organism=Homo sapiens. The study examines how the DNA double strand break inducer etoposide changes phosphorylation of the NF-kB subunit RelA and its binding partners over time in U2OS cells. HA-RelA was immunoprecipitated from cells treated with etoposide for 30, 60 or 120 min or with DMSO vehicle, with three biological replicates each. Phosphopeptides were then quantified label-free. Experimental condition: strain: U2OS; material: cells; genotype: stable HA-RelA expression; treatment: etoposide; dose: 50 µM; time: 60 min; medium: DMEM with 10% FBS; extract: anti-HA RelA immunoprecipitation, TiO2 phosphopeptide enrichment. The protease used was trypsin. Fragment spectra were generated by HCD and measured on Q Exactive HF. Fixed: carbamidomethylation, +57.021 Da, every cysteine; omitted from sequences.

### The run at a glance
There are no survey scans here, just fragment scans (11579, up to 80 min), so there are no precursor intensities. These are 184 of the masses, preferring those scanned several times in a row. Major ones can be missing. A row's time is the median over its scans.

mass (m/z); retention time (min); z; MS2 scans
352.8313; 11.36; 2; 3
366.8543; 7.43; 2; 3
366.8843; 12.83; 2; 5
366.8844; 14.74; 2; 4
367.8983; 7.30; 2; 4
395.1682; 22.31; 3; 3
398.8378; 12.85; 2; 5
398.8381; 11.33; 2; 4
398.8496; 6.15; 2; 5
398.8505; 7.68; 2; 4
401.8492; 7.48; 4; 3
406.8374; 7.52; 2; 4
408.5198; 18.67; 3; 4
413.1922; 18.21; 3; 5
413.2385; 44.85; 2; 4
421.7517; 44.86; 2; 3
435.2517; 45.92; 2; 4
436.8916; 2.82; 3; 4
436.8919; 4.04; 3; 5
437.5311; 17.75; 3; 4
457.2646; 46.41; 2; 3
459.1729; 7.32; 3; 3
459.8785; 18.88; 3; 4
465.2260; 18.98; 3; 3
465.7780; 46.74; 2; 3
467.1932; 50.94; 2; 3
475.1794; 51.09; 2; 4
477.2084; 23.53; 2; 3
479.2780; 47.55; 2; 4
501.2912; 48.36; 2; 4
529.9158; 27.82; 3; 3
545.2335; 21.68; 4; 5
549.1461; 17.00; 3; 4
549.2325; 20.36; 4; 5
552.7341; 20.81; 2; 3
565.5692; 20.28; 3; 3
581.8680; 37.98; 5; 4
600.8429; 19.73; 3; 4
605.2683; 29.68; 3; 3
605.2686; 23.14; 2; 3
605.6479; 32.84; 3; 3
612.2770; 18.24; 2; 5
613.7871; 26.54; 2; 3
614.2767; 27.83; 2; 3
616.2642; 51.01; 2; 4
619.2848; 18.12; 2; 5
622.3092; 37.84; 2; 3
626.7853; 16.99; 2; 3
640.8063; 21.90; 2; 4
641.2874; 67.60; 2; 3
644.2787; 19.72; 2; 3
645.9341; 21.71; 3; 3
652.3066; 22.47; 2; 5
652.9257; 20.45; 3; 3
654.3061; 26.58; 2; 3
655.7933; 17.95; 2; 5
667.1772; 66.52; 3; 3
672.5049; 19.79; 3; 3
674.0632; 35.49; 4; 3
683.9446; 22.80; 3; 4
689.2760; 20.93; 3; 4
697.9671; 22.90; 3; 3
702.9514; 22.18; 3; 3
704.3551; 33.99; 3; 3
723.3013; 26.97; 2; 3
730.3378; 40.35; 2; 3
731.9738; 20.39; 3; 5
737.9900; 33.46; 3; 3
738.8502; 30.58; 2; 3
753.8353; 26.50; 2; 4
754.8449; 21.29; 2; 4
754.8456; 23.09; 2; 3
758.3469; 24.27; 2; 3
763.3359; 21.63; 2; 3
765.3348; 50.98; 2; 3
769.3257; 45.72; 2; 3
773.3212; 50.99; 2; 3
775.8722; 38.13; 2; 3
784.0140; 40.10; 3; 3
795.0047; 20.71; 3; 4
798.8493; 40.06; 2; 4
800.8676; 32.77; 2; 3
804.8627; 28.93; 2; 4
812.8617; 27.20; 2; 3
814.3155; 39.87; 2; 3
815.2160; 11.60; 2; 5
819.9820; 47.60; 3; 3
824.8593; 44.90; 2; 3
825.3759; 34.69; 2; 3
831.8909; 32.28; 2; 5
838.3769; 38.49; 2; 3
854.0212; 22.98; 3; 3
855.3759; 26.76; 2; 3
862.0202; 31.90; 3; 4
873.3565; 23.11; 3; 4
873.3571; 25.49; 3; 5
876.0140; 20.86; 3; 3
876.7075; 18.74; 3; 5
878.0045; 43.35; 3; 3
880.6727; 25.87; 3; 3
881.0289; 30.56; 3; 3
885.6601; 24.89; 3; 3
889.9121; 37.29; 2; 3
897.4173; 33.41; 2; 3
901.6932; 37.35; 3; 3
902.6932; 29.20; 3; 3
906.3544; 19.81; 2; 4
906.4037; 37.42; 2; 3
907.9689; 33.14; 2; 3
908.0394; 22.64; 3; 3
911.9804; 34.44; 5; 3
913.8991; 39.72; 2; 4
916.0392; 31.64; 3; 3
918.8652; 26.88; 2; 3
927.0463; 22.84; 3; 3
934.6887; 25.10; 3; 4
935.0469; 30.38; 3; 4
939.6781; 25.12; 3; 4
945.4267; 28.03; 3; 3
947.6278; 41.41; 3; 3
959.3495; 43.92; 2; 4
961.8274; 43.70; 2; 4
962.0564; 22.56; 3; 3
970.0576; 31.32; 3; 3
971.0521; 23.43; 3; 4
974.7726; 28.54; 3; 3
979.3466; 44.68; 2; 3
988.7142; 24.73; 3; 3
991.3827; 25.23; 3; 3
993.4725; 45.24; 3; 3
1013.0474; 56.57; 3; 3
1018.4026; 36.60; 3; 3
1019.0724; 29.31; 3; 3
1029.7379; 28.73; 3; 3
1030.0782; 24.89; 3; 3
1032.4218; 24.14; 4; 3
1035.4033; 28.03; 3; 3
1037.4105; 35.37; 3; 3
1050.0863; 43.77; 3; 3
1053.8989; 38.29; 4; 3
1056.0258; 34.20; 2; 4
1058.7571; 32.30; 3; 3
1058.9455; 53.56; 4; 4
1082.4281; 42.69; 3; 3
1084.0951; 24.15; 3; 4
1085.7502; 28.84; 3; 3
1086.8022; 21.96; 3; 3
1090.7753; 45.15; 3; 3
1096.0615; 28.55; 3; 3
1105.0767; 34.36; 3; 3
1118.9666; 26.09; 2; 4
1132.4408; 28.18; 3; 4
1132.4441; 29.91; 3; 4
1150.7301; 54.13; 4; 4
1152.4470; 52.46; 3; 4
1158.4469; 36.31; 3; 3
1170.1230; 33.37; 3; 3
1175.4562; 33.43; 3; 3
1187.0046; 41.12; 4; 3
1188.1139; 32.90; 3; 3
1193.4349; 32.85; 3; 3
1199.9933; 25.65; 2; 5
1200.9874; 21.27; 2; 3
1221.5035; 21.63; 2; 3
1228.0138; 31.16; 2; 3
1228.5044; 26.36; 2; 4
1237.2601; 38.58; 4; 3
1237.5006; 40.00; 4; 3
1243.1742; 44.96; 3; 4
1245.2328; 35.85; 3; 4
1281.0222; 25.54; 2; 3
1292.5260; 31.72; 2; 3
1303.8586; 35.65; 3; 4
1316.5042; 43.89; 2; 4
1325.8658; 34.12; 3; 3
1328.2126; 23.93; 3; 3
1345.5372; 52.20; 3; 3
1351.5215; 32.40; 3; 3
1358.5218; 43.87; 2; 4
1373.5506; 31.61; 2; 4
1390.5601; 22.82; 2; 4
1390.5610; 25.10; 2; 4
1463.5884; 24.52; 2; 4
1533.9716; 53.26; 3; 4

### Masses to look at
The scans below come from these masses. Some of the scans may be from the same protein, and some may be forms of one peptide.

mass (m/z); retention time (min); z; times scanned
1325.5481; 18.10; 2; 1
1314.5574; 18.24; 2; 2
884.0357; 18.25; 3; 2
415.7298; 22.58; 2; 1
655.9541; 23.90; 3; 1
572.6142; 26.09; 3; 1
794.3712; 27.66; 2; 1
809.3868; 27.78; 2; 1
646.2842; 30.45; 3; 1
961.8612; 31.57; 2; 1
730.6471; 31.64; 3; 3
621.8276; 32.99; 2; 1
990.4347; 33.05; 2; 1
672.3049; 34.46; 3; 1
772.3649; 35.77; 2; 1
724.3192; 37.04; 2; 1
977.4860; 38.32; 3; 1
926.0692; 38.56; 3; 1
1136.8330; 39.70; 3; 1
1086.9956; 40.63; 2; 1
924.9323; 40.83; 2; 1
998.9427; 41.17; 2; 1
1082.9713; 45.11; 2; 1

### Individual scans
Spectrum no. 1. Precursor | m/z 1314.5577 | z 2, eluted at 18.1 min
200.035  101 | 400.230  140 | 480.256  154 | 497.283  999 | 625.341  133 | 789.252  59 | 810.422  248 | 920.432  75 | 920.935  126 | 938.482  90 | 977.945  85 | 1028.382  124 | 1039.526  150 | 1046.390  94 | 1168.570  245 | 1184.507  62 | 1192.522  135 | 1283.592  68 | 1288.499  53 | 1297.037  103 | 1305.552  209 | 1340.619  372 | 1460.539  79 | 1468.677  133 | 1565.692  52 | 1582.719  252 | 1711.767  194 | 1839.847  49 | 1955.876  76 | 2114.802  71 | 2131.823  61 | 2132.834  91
ID: EDGNEEDKENQGDETQGQQPPQR
Match confidence: 99%
Marked peaks:
| m/z | ion |
|---|---|
| 400.230 | y3 |
| 480.256 | y4-NH3 |
| 497.283 | y4 |
| 625.341 | y5 |
| 789.252 | b7 |
| 810.422 | y7 |
| 920.432 | y16++ |
| 920.935 | y16++ M+1 |
| 938.482 | y8 |
| 977.945 | y17++ |
| 1028.382 | b9-H2O |
| 1039.526 | y9 |
| 1046.390 | b9 |
| 1168.570 | y10 |
| 1192.522 | y21++ |
| 1283.592 | y11 |
| 1288.499 | b11 |
| 1305.552 | prec-H2O++ |
| 1340.619 | y12 |
| 1460.539 | b13 |
| 1468.677 | y13 |
| 1565.692 | y14-NH3 |
| 1582.719 | y14 |
| 1711.767 | y15 |
| 1839.847 | y16 |
| 2114.802 | b19-NH3 |
| 2131.823 | b19 |
| 2132.834 | b19 M+1 |

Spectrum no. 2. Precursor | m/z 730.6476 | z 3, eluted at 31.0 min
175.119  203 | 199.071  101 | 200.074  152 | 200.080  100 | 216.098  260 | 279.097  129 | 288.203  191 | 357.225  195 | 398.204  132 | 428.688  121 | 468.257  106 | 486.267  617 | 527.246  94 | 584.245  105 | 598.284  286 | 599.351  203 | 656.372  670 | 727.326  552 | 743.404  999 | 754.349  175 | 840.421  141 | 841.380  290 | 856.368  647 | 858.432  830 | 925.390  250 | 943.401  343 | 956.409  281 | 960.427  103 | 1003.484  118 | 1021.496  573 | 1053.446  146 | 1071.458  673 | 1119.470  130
ID: KGPDEAEESQYDSGIES(+79.97)LR
Match confidence: 99%
Marked peaks:
| m/z | ion |
|---|---|
| 175.119 | y1 |
| 216.098 | int. SQ |
| 279.097 | int. YD |
| 288.203 | y2 |
| 357.225 | y3-H3PO4 |
| 398.204 | b4 |
| 428.688 | b8++ |
| 486.267 | y4-H3PO4 |
| 527.246 | b5 |
| 584.245 | y4 |
| 598.284 | b6 |
| 599.351 | y5-H3PO4 |
| 656.372 | y6-H3PO4 |
| 727.326 | b7 |
| 743.404 | y7-H3PO4 |
| 754.349 | y6 |
| 841.380 | y7 |
| 856.368 | b8 |
| 858.432 | y8-H3PO4 |
| 925.390 | b9-H2O |
| 943.401 | b9 |
| 956.409 | y8 |
| 1021.496 | y9-H3PO4 |
| 1053.446 | b10-H2O |
| 1071.458 | b10 |
| 1119.470 | y9 |

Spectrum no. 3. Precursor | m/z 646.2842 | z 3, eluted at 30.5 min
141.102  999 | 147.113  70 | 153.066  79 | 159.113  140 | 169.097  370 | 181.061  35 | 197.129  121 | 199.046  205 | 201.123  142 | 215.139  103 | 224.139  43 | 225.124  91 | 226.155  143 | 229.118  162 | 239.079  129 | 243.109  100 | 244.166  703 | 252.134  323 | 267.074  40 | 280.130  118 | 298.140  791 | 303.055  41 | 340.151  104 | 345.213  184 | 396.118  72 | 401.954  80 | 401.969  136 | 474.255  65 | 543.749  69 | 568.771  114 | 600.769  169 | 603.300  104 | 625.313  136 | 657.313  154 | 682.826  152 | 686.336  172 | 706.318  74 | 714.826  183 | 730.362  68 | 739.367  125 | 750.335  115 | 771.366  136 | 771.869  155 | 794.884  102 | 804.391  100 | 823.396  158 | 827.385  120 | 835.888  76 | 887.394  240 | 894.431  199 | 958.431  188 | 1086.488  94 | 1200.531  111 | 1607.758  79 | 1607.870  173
ID: S(+79.97)VELDLNQAHM(+15.99)EETPK
Match confidence: 99%
Marked peaks:
| m/z | ion |
|---|---|
| 147.113 | y1 |
| 169.097 | b2-H3PO4 |
| 226.155 | y2-H2O |
| 229.118 | y4-NH3++ |
| 239.079 | a2 |
| 243.109 | int. NQ |
| 244.166 | y2 |
| 267.074 | b2 |
| 298.140 | b3-H3PO4 |
| 345.213 | y3 |
| 396.118 | b3 |
| 474.255 | y4 |
| 543.749 | y9++ |
| 568.771 | y10-CH4SO++ |
| 600.769 | y10++ |
| 603.300 | y5 |
| 625.313 | y11-CH4SO++ |
| 657.313 | y11++ |
| 682.826 | y12-CH4SO++ |
| 686.336 | y6-CH4SO |
| 706.318 | y12-NH3++ |
| 714.826 | y12++ |
| 739.367 | y13-CH4SO++ |
| 750.335 | y6 |
| 771.366 | y13++ |
| 771.869 | y13++ M+1 |
| 823.396 | y7-CH4SO |
| 835.888 | y14++ |
| 887.394 | y7 |
| 894.431 | y8-CH4SO |
| 958.431 | y8 |
| 1086.488 | y9 |
| 1200.531 | y10 |

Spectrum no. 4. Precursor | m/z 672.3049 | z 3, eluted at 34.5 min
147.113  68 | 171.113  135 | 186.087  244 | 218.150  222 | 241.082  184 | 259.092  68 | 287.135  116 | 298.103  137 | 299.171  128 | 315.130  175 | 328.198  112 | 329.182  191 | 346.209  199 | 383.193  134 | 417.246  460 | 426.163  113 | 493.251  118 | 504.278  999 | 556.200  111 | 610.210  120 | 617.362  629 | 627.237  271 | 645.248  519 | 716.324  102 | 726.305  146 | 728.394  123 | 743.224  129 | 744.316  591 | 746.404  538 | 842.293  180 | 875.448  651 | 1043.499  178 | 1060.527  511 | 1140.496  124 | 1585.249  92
ID: S(+79.97)NSSSEAVLGQEELSAQAK
Match confidence: 45%
Other possibilities: SNSS(+79.97)SEAVLGQEELSAQAK (20%); SNSSS(+79.97)EAVLGQEELSAQAK (15%); SNS(+79.97)SSEAVLGQEELSAQAK (15%)
Same sequence; the site is what is uncertain.
Marked peaks for the first candidate:
| m/z | ion |
|---|---|
| 147.113 | y1 |
| 171.113 | int. AV |
| 186.087 | int. GQ |
| 218.150 | y2 |
| 241.082 | int. EE-H2O |
| 259.092 | int. EE |
| 287.135 | int. SAQ |
| 299.171 | int. LGQ |
| 315.130 | int. GQE |
| 328.198 | y3-H2O |
| 329.182 | y3-NH3 |
| 346.209 | y3 |
| 417.246 | y4 |
| 493.251 | y9-H2O++ |
| 504.278 | y5 |
| 617.362 | y6 |
| 645.248 | b7-H3PO4 |
| 728.394 | y7-H2O |
| 743.224 | b7 |
| 744.316 | b8-H3PO4 |
| 746.404 | y7 |
| 842.293 | b8 |
| 875.448 | y8 |
| 1043.499 | y10-NH3 |
| 1060.527 | y10 |

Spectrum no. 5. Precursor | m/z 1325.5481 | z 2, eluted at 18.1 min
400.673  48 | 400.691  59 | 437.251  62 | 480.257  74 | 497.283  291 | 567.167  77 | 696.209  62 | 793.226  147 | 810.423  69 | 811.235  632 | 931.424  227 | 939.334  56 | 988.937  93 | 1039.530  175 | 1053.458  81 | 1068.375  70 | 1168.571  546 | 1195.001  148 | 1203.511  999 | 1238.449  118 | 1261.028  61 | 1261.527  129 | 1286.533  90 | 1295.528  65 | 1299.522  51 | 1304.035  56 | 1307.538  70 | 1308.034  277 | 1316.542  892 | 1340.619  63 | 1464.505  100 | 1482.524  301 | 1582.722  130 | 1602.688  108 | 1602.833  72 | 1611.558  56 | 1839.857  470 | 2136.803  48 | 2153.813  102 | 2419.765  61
ID: unknown

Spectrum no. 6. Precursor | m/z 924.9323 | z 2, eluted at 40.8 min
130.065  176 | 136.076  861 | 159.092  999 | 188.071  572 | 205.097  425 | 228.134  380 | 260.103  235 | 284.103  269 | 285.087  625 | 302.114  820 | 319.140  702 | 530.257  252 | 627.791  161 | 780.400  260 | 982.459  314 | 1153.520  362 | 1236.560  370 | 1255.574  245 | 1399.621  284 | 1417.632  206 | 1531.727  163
ID: unidentified

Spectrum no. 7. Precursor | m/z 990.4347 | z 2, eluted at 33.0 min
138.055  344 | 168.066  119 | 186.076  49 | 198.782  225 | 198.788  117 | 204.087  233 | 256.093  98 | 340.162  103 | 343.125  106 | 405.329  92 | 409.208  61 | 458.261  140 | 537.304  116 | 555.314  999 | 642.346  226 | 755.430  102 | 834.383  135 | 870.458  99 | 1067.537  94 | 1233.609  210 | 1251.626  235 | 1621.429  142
ID: DSASAAGAPSS(+79.97)QDLSPPDVK
Match confidence: 65%
Other possibilities: DSASAAGAPS(+79.97)SQDLSPPDVK (20%)
Same sequence; the site is what is uncertain.
Marked peaks for the first candidate:
| m/z | ion |
|---|---|
| 256.093 | b3-H2O |
| 343.125 | b4-H2O |
| 409.208 | int. PPDV |
| 458.261 | y4 |
| 537.304 | y5-H2O |
| 555.314 | y5 |
| 642.346 | y6 |
| 755.430 | y7 |
| 870.458 | y8 |
| 1067.537 | y10-H3PO4 |
| 1251.626 | y12-H3PO4 |

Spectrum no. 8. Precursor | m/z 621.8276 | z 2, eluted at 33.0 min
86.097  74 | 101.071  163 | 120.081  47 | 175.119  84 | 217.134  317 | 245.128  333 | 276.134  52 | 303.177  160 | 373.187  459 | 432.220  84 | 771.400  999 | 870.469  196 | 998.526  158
ID: PFQVPIEEQR
Match confidence: 99%
Marked peaks:
| m/z | ion |
|---|---|
| 86.097 | immonium L/I |
| 101.071 | immonium Q |
| 120.081 | immonium F |
| 175.119 | y1 |
| 217.134 | a2 |
| 245.128 | b2 |
| 276.134 | int. FQ |
| 303.177 | y2 |
| 373.187 | b3 |
| 432.220 | y3 |
| 771.400 | y6 |
| 870.469 | y7 |
| 998.526 | y8 |

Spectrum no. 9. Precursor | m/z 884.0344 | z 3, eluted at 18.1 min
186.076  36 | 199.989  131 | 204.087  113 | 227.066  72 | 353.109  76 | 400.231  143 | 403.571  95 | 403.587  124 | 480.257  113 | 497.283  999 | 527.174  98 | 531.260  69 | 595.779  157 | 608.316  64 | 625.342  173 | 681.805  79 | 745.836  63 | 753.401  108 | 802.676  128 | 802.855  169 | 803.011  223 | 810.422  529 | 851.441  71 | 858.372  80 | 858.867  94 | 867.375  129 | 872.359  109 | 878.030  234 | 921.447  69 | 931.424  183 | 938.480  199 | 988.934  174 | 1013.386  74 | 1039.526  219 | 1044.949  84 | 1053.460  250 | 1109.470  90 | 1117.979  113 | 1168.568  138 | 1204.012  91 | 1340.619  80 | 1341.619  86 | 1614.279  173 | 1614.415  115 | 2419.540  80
Against scan 1, this peptide measures about 21.98 Da heavier. Shared peaks include that scan's y3, y4, y5, y7, y8 and y9. Shifted by that mass, divided by the ion's charge: that scan's y16++ to 931.424, y17++ to 988.934.
ID: EDGNEEDKENQGDETQGQQPPQR, carrying a sodium ion in place of a proton (+21.982 Da) at an undetermined site
Match confidence: 90%
Marked peaks:
| m/z | ion |
|---|---|
| 227.066 | b2-H2O |
| 400.231 | y3 |
| 480.257 | y4-NH3 |
| 497.283 | y4 |
| 527.174 | b5-H2O |
| 595.779 | y10++ |
| 608.316 | y5-NH3 |
| 625.342 | y5 |
| 681.805 | y12++ |
| 745.836 | y13++ |
| 753.401 | y6 |
| 802.676 | y21+++ |
| 802.855 | y14++ |
| 803.011 | y21+++ M+1 |
| 810.422 | y7 |
| 858.372 | y15-H2O++ |
| 858.867 | y15-NH3++ |
| 867.375 | y15++ |
| 878.030 | prec-H2O+++ |
| 921.447 | y8-NH3 |
| 931.424 | y16++ |
| 938.480 | y8 |
| 988.934 | y17++ |
| 1013.386 | b18++ |
| 1039.526 | y9 |
| 1044.949 | y18-NH3++ |
| 1053.460 | y18++ |
| 1109.470 | y19-NH3++ |
| 1117.979 | y19++ |

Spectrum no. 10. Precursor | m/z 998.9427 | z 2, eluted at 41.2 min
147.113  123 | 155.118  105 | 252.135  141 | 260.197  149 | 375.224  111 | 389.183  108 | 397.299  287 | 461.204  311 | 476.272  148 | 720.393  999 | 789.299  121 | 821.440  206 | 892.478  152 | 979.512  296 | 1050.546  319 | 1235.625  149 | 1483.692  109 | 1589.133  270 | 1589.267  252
ID: LSS(+79.97)FSCGQASATPFTDIK
Match confidence: 40%
Other possibilities: LS(+79.97)SFSCGQASATPFTDIK (35%); LSSFS(+79.97)CGQASATPFTDIK (25%)
Same sequence; the site is what is uncertain.
Marked peaks for the first candidate:
| m/z | ion |
|---|---|
| 147.113 | y1 |
| 260.197 | y2 |
| 375.224 | y3 |
| 461.204 | int. PFTD |
| 476.272 | y4 |
| 720.393 | y6 |
| 821.440 | y7 |
| 892.478 | y8 |
| 979.512 | y9 |
| 1050.546 | y10 |
| 1235.625 | y12 |

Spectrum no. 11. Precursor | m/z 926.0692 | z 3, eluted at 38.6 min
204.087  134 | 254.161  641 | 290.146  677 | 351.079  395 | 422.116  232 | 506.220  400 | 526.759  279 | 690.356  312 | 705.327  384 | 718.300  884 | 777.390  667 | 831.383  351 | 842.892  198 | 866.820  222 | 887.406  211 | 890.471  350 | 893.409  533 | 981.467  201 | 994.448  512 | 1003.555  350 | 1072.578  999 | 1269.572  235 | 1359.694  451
ID: RPSDRELS(+79.97)EPMEFQYLPDTDDR
Match confidence: 55%
Other possibilities: RPS(+79.97)DRELSEPMEFQYLPDTDDR (35%)
Same sequence; the site is what is uncertain.
Marked peaks for the first candidate:
| m/z | ion |
|---|---|
| 254.161 | b2 |
| 290.146 | y2 |
| 506.220 | y4 |
| 526.759 | b9-H3PO4++ |
| 705.327 | b12-H3PO4++ |
| 718.300 | y6 |
| 831.383 | y7 |
| 842.892 | b14-H3PO4++ |
| 893.409 | prec-H3PO4+++ |
| 994.448 | y8 |
| 1269.572 | y10 |

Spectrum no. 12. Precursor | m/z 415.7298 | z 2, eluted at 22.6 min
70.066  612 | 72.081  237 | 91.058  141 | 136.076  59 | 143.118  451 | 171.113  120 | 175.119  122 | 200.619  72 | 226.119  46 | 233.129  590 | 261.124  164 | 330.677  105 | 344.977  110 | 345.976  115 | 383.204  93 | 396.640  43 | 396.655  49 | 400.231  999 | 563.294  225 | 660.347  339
ID: AVPYPQR
Match confidence: 80%
Other possibilities: something unlisted (20%)
Marked peaks:
| m/z | ion |
|---|---|
| 70.066 | immonium P |
| 72.081 | immonium V |
| 136.076 | immonium Y |
| 143.118 | a2 |
| 171.113 | b2 |
| 175.119 | y1 |
| 226.119 | int. PQ |
| 233.129 | int. PY-CO |
| 261.124 | int. PY |
| 330.677 | y5++ |
| 383.204 | y3-NH3 |
| 400.231 | y3 |
| 563.294 | y4 |
| 660.347 | y5 |

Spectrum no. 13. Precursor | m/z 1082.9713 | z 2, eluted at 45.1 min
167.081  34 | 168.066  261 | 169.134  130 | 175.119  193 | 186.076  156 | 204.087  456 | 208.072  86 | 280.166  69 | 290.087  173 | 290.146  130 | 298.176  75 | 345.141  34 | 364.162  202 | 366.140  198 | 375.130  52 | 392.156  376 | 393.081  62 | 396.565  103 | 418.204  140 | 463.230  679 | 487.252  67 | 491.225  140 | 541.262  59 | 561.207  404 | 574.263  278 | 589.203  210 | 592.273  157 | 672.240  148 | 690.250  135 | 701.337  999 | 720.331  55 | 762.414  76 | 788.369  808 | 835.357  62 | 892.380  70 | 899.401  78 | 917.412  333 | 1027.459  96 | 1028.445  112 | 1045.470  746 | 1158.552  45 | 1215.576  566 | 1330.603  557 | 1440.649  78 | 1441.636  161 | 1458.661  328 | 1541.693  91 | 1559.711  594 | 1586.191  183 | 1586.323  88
ID: QNS(+79.97)PVTQDGIQESPWQDR
Match confidence: 99%
Marked peaks:
| m/z | ion |
|---|---|
| 175.119 | y1 |
| 280.166 | int. PVT-H2O |
| 290.146 | y2 |
| 298.176 | int. PVT |
| 345.141 | int. TQD |
| 393.081 | b3-NH3 |
| 418.204 | y3 |
| 541.262 | int. PVTQD |
| 589.203 | b5-NH3 |
| 690.250 | b6-NH3 |
| 701.337 | y5 |
| 788.369 | y6 |
| 899.401 | y7-H2O |
| 917.412 | y7 |
| 1027.459 | y8-H2O |
| 1028.445 | y8-NH3 |
| 1045.470 | y8 |
| 1158.552 | y9 |
| 1215.576 | y10 |
| 1330.603 | y11 |
| 1440.649 | y12-H2O |
| 1441.636 | y12-NH3 |
| 1458.661 | y12 |
| 1541.693 | y13-H2O |
| 1559.711 | y13 |

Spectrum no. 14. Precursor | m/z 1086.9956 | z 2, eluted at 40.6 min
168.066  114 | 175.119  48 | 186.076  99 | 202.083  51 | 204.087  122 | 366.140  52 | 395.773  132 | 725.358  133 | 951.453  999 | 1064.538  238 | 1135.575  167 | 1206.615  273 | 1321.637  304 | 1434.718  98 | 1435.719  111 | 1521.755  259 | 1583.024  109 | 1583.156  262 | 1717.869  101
ID: NSSS(+79.97)PVSLDAALPESSNVYR
Match confidence: 70%
Other possibilities: NSS(+79.97)SPVSLDAALPESSNVYR (25%)
Same sequence; the site is what is uncertain.
Marked peaks for the first candidate:
| m/z | ion |
|---|---|
| 175.119 | y1 |
| 202.083 | b2 |
| 725.358 | y6 |
| 951.453 | y8 |
| 1064.538 | y9 |
| 1135.575 | y10 |
| 1206.615 | y11 |
| 1321.637 | y12 |
| 1434.718 | y13 |
| 1435.719 | y13 M+1 |
| 1521.755 | y14 |
| 1717.869 | y16 |

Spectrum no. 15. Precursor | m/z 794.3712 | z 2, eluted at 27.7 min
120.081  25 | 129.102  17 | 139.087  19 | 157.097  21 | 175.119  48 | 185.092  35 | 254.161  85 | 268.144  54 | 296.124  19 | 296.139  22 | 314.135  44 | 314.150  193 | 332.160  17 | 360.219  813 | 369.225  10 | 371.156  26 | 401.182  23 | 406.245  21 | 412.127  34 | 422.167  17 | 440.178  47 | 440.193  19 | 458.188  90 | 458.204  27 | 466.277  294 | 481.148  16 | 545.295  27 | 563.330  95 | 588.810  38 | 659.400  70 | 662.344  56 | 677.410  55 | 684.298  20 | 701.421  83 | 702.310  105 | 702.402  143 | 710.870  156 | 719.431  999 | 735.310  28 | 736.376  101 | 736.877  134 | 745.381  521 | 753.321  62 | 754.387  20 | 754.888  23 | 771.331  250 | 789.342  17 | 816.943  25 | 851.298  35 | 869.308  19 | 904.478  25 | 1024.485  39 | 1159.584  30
ID: S(+79.97)PFSGPTDPRPPPR
Match confidence: 99%
Marked peaks:
| m/z | ion |
|---|---|
| 120.081 | immonium F |
| 175.119 | y1 |
| 254.161 | y2-H2O |
| 296.124 | int. PTD-H2O |
| 314.135 | int. PTD |
| 314.150 | b3-H3PO4 |
| 332.160 | int. PFS |
| 369.225 | y3 |
| 371.156 | int. GPTD |
| 401.182 | b4-H3PO4 |
| 412.127 | b3 |
| 458.204 | b5-H3PO4 |
| 466.277 | y4 |
| 481.148 | b4-H2O |
| 545.295 | y10++ |
| 588.810 | y11++ |
| 662.344 | y12++ |
| 702.402 | y6-NH3 |
| 710.870 | y13++ |
| 719.431 | y6 |
| 745.381 | prec-H3PO4++ |
| 771.331 | b8-H3PO4 |
| 851.298 | b8-H2O |
| 869.308 | b8 |
| 1024.485 | b10-H3PO4 |
| 1159.584 | y11-NH3 |

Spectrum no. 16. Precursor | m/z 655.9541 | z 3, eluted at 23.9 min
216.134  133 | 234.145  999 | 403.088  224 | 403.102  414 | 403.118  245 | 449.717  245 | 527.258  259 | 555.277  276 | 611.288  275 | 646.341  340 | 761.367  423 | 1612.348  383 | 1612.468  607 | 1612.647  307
ID: ESLKDSSS(+79.97)PGHDSPLDSK
Match confidence: 35%
Other possibilities: ES(+79.97)LKDSSSPGHDSPLDSK (10%); ESLKDSS(+79.97)SPGHDSPLDSK (10%); ESLKDS(+79.97)SSPGHDSPLDSK (5%); something unlisted (40%)
Same sequence; the site is what is uncertain.
Marked peaks for the first candidate:
| m/z | ion |
|---|---|
| 216.134 | y2-H2O |
| 234.145 | y2 |
| 449.717 | y8++ |
| 555.277 | b5-H2O |
| 646.341 | y6 |
| 761.367 | y7 |

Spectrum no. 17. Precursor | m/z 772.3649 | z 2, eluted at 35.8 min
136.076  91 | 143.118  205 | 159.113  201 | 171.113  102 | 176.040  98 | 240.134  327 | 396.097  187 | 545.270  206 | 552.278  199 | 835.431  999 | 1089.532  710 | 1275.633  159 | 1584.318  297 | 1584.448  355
ID: AVSVGS(+79.97)QPSVFTER
Match confidence: 90%
Marked peaks:
| m/z | ion |
|---|---|
| 143.118 | a2 |
| 171.113 | b2 |
| 240.134 | b3-H2O |
| 545.270 | y10-H3PO4++ |
| 552.278 | y4 |
| 835.431 | y7 |
| 1089.532 | y10-H3PO4 |
| 1275.633 | y12-H3PO4 |

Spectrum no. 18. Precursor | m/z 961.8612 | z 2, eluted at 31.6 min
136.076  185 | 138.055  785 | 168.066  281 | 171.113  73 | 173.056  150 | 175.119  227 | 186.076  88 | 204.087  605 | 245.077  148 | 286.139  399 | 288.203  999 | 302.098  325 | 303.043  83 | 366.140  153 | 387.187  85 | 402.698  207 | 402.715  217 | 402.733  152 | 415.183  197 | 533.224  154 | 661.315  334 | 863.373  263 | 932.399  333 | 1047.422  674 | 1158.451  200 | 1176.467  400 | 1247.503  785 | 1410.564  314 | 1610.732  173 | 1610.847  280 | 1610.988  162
ID: IGDEYAEDS(+79.97)SDEEDIR
Match confidence: 95%
Marked peaks:
| m/z | ion |
|---|---|
| 136.076 | immonium Y |
| 171.113 | b2 |
| 173.056 | int. GD |
| 175.119 | y1 |
| 245.077 | int. DE |
| 286.139 | b3 |
| 288.203 | y2 |
| 302.098 | int. GDE |
| 387.187 | a4 |
| 415.183 | b4 |
| 661.315 | y5 |
| 863.373 | y7 |
| 932.399 | y8-H3PO4 |
| 1047.422 | y9-H3PO4 |
| 1176.467 | y10-H3PO4 |
| 1247.503 | y11-H3PO4 |
| 1410.564 | y12-H3PO4 |

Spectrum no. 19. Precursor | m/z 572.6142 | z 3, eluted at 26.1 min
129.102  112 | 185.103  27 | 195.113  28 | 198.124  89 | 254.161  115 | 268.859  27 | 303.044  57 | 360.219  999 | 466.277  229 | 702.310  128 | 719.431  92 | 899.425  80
ID: KS(+79.97)PFSGPTDPRPPPR
Match confidence: 55%
Other possibilities: something unlisted (45%)
Marked peaks:
| m/z | ion |
|---|---|
| 195.113 | int. PP |
| 198.124 | b2-H3PO4 |
| 254.161 | y2-H2O |
| 360.219 | y6++ |
| 466.277 | y4 |
| 719.431 | y6 |
| 899.425 | b9-H3PO4 |

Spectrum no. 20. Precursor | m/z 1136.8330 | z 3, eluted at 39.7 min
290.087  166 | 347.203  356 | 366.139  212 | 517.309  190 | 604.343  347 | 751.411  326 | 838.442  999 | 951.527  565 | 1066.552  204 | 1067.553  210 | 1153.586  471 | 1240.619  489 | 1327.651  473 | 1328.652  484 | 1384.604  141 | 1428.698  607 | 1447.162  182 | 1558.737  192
ID: SLTDPS(+79.97)QESHTEAISDAETSSSDISFSGIATR with an M+2 precursor
Match confidence: 20%
Other possibilities: S(+79.97)LTDPSQESHTEAISDAETSSSDISFSGIATR with an M+2 precursor (20%); SLTDPSQES(+79.97)HTEAISDAETSSSDISFSGIATR with an M+2 precursor (15%); SLTDPSQESHTEAIS(+79.97)DAETSSSDISFSGIATR with an M+2 precursor (15%); something unlisted (30%)
Same sequence; the site is what is uncertain.
Marked peaks for the first candidate:
| m/z | ion |
|---|---|
| 347.203 | y3 |
| 517.309 | y5 |
| 604.343 | y6 |
| 751.411 | y7 |
| 838.442 | y8 |
| 951.527 | y9 |
| 1066.552 | y10 |
| 1067.553 | y10 M+1 |
| 1153.586 | y11 |
| 1240.619 | y12 |
| 1327.651 | y13 |
| 1328.652 | y13 M+1 |
| 1428.698 | y14 |

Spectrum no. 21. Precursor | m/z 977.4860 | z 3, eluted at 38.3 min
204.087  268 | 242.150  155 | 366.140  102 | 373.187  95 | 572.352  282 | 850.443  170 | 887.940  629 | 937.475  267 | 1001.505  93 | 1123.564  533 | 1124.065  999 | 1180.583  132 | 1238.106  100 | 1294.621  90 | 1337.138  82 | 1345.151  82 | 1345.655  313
ID: IQTNNNPFQVPIEEQRGDYDLNAVR
Match confidence: 90%
Marked peaks:
| m/z | ion |
|---|---|
| 242.150 | b2 |
| 373.187 | int. PFQ |
| 572.352 | y5 |
| 850.443 | y7 |
| 887.940 | y15++ |
| 937.475 | y16++ |
| 1001.505 | y17++ |
| 1123.564 | y19++ |
| 1124.065 | y19++ M+1 |
| 1180.583 | y20++ |
| 1294.621 | y22++ |
| 1345.151 | y23++ |

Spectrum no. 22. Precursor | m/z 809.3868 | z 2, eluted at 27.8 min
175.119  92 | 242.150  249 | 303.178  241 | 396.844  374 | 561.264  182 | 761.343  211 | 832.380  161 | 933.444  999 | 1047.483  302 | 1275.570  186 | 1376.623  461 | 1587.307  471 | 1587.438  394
ID: IQTNNNPFQEEQR
Match confidence: 99%
Marked peaks:
| m/z | ion |
|---|---|
| 175.119 | y1 |
| 242.150 | b2 |
| 303.178 | y2 |
| 561.264 | y4 |
| 933.444 | y7 |
| 1047.483 | y8 |
| 1275.570 | y10 |
| 1376.623 | y11 |

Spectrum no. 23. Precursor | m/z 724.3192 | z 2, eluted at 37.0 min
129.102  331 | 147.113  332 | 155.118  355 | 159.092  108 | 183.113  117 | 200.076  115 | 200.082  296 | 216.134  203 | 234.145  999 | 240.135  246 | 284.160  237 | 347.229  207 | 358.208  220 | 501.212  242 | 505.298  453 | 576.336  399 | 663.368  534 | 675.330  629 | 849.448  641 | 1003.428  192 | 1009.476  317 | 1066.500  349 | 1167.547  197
ID: S(+79.97)LTGCWSAGTISK
Match confidence: 99%
Marked peaks:
| m/z | ion |
|---|---|
| 129.102 | y1-H2O |
| 147.113 | y1 |
| 159.092 | immonium W |
| 183.113 | b2-H3PO4 |
| 216.134 | y2-H2O |
| 234.145 | y2 |
| 284.160 | b3-H3PO4 |
| 347.229 | y3 |
| 501.212 | b5-H3PO4 |
| 505.298 | y5 |
| 576.336 | y6 |
| 663.368 | y7 |
| 675.330 | prec-H3PO4++ |
| 849.448 | y8 |
| 1003.428 | b10-H3PO4 |
| 1009.476 | y9 |
| 1066.500 | y10 |
| 1167.547 | y11 |

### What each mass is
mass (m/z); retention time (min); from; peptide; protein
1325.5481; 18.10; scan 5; unknown; -
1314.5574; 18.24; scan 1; EDGNEEDKENQGDETQGQQPPQR; YBX1
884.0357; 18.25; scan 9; EDGNEEDKENQGDETQGQQPPQR and a sodium ion in place of a proton (+21.982 Da), position not fixed by the fragments; YBX1
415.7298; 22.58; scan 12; AVPYPQR (uncertain); CSN2 of Bos taurus, a contaminant, if the peptide is right
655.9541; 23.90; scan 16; ESLKDSSS(+79.97)PGHDSPLDSK (only a guess); TICRR, if the peptide is right
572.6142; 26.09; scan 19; KS(+79.97)PFSGPTDPRPPPR (uncertain); RELA, if the peptide is right
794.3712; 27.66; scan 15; S(+79.97)PFSGPTDPRPPPR; RELA
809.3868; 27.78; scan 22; IQTNNNPFQEEQR; a variant or close relative of RELA
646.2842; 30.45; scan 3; S(+79.97)VELDLNQAHM(+15.99)EETPK; MELK
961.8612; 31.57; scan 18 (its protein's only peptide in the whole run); IGDEYAEDS(+79.97)SDEEDIR; BOP1 (rests on one peptide)
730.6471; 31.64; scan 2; KGPDEAEESQYDSGIES(+79.97)LR; NFKBIE
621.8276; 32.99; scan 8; PFQVPIEEQR; RELA
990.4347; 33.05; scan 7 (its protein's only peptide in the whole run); DSASAAGAPSS(+79.97)QDLSPPDVK (site uncertain); ZFTA (rests on one peptide)
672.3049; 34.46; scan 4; S(+79.97)NSSSEAVLGQEELSAQAK (site uncertain); RAB11FIP5
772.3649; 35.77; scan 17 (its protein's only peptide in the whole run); AVSVGS(+79.97)QPSVFTER; PTPN21 (rests on one peptide)
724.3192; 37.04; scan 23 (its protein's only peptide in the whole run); S(+79.97)LTGCWSAGTISK; KRT80 (or a close relative), a contaminant (rests on one peptide)
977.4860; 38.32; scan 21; IQTNNNPFQVPIEEQRGDYDLNAVR; RELA
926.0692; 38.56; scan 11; RPSDRELS(+79.97)EPMEFQYLPDTDDR (site uncertain); RELA
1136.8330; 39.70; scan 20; SLTDPS(+79.97)QESHTEAISDAETSSSDISFSGIATR with an M+2 precursor (only a guess); DNTTIP2, if the peptide is right
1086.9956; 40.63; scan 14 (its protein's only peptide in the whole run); NSSS(+79.97)PVSLDAALPESSNVYR (site uncertain); USP54 (rests on one peptide)
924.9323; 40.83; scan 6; unknown; -
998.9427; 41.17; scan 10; LSS(+79.97)FSCGQASATPFTDIK (site uncertain); MELK
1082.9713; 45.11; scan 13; QNS(+79.97)PVTQDGIQESPWQDR; BCAR3

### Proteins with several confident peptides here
- Scans 3 and 10: 2 peptides of Maternal embryonic leucine zipper kinase (MELK, Q14680). These scans cover residues 334-351 and 505-520 of its 651 residues.
- Scans 8, 11, 15, 21 and 22: 5 peptides of Transcription factor p65 (RELA, Q04206) or of its close relatives. Scan 19 may belong here too.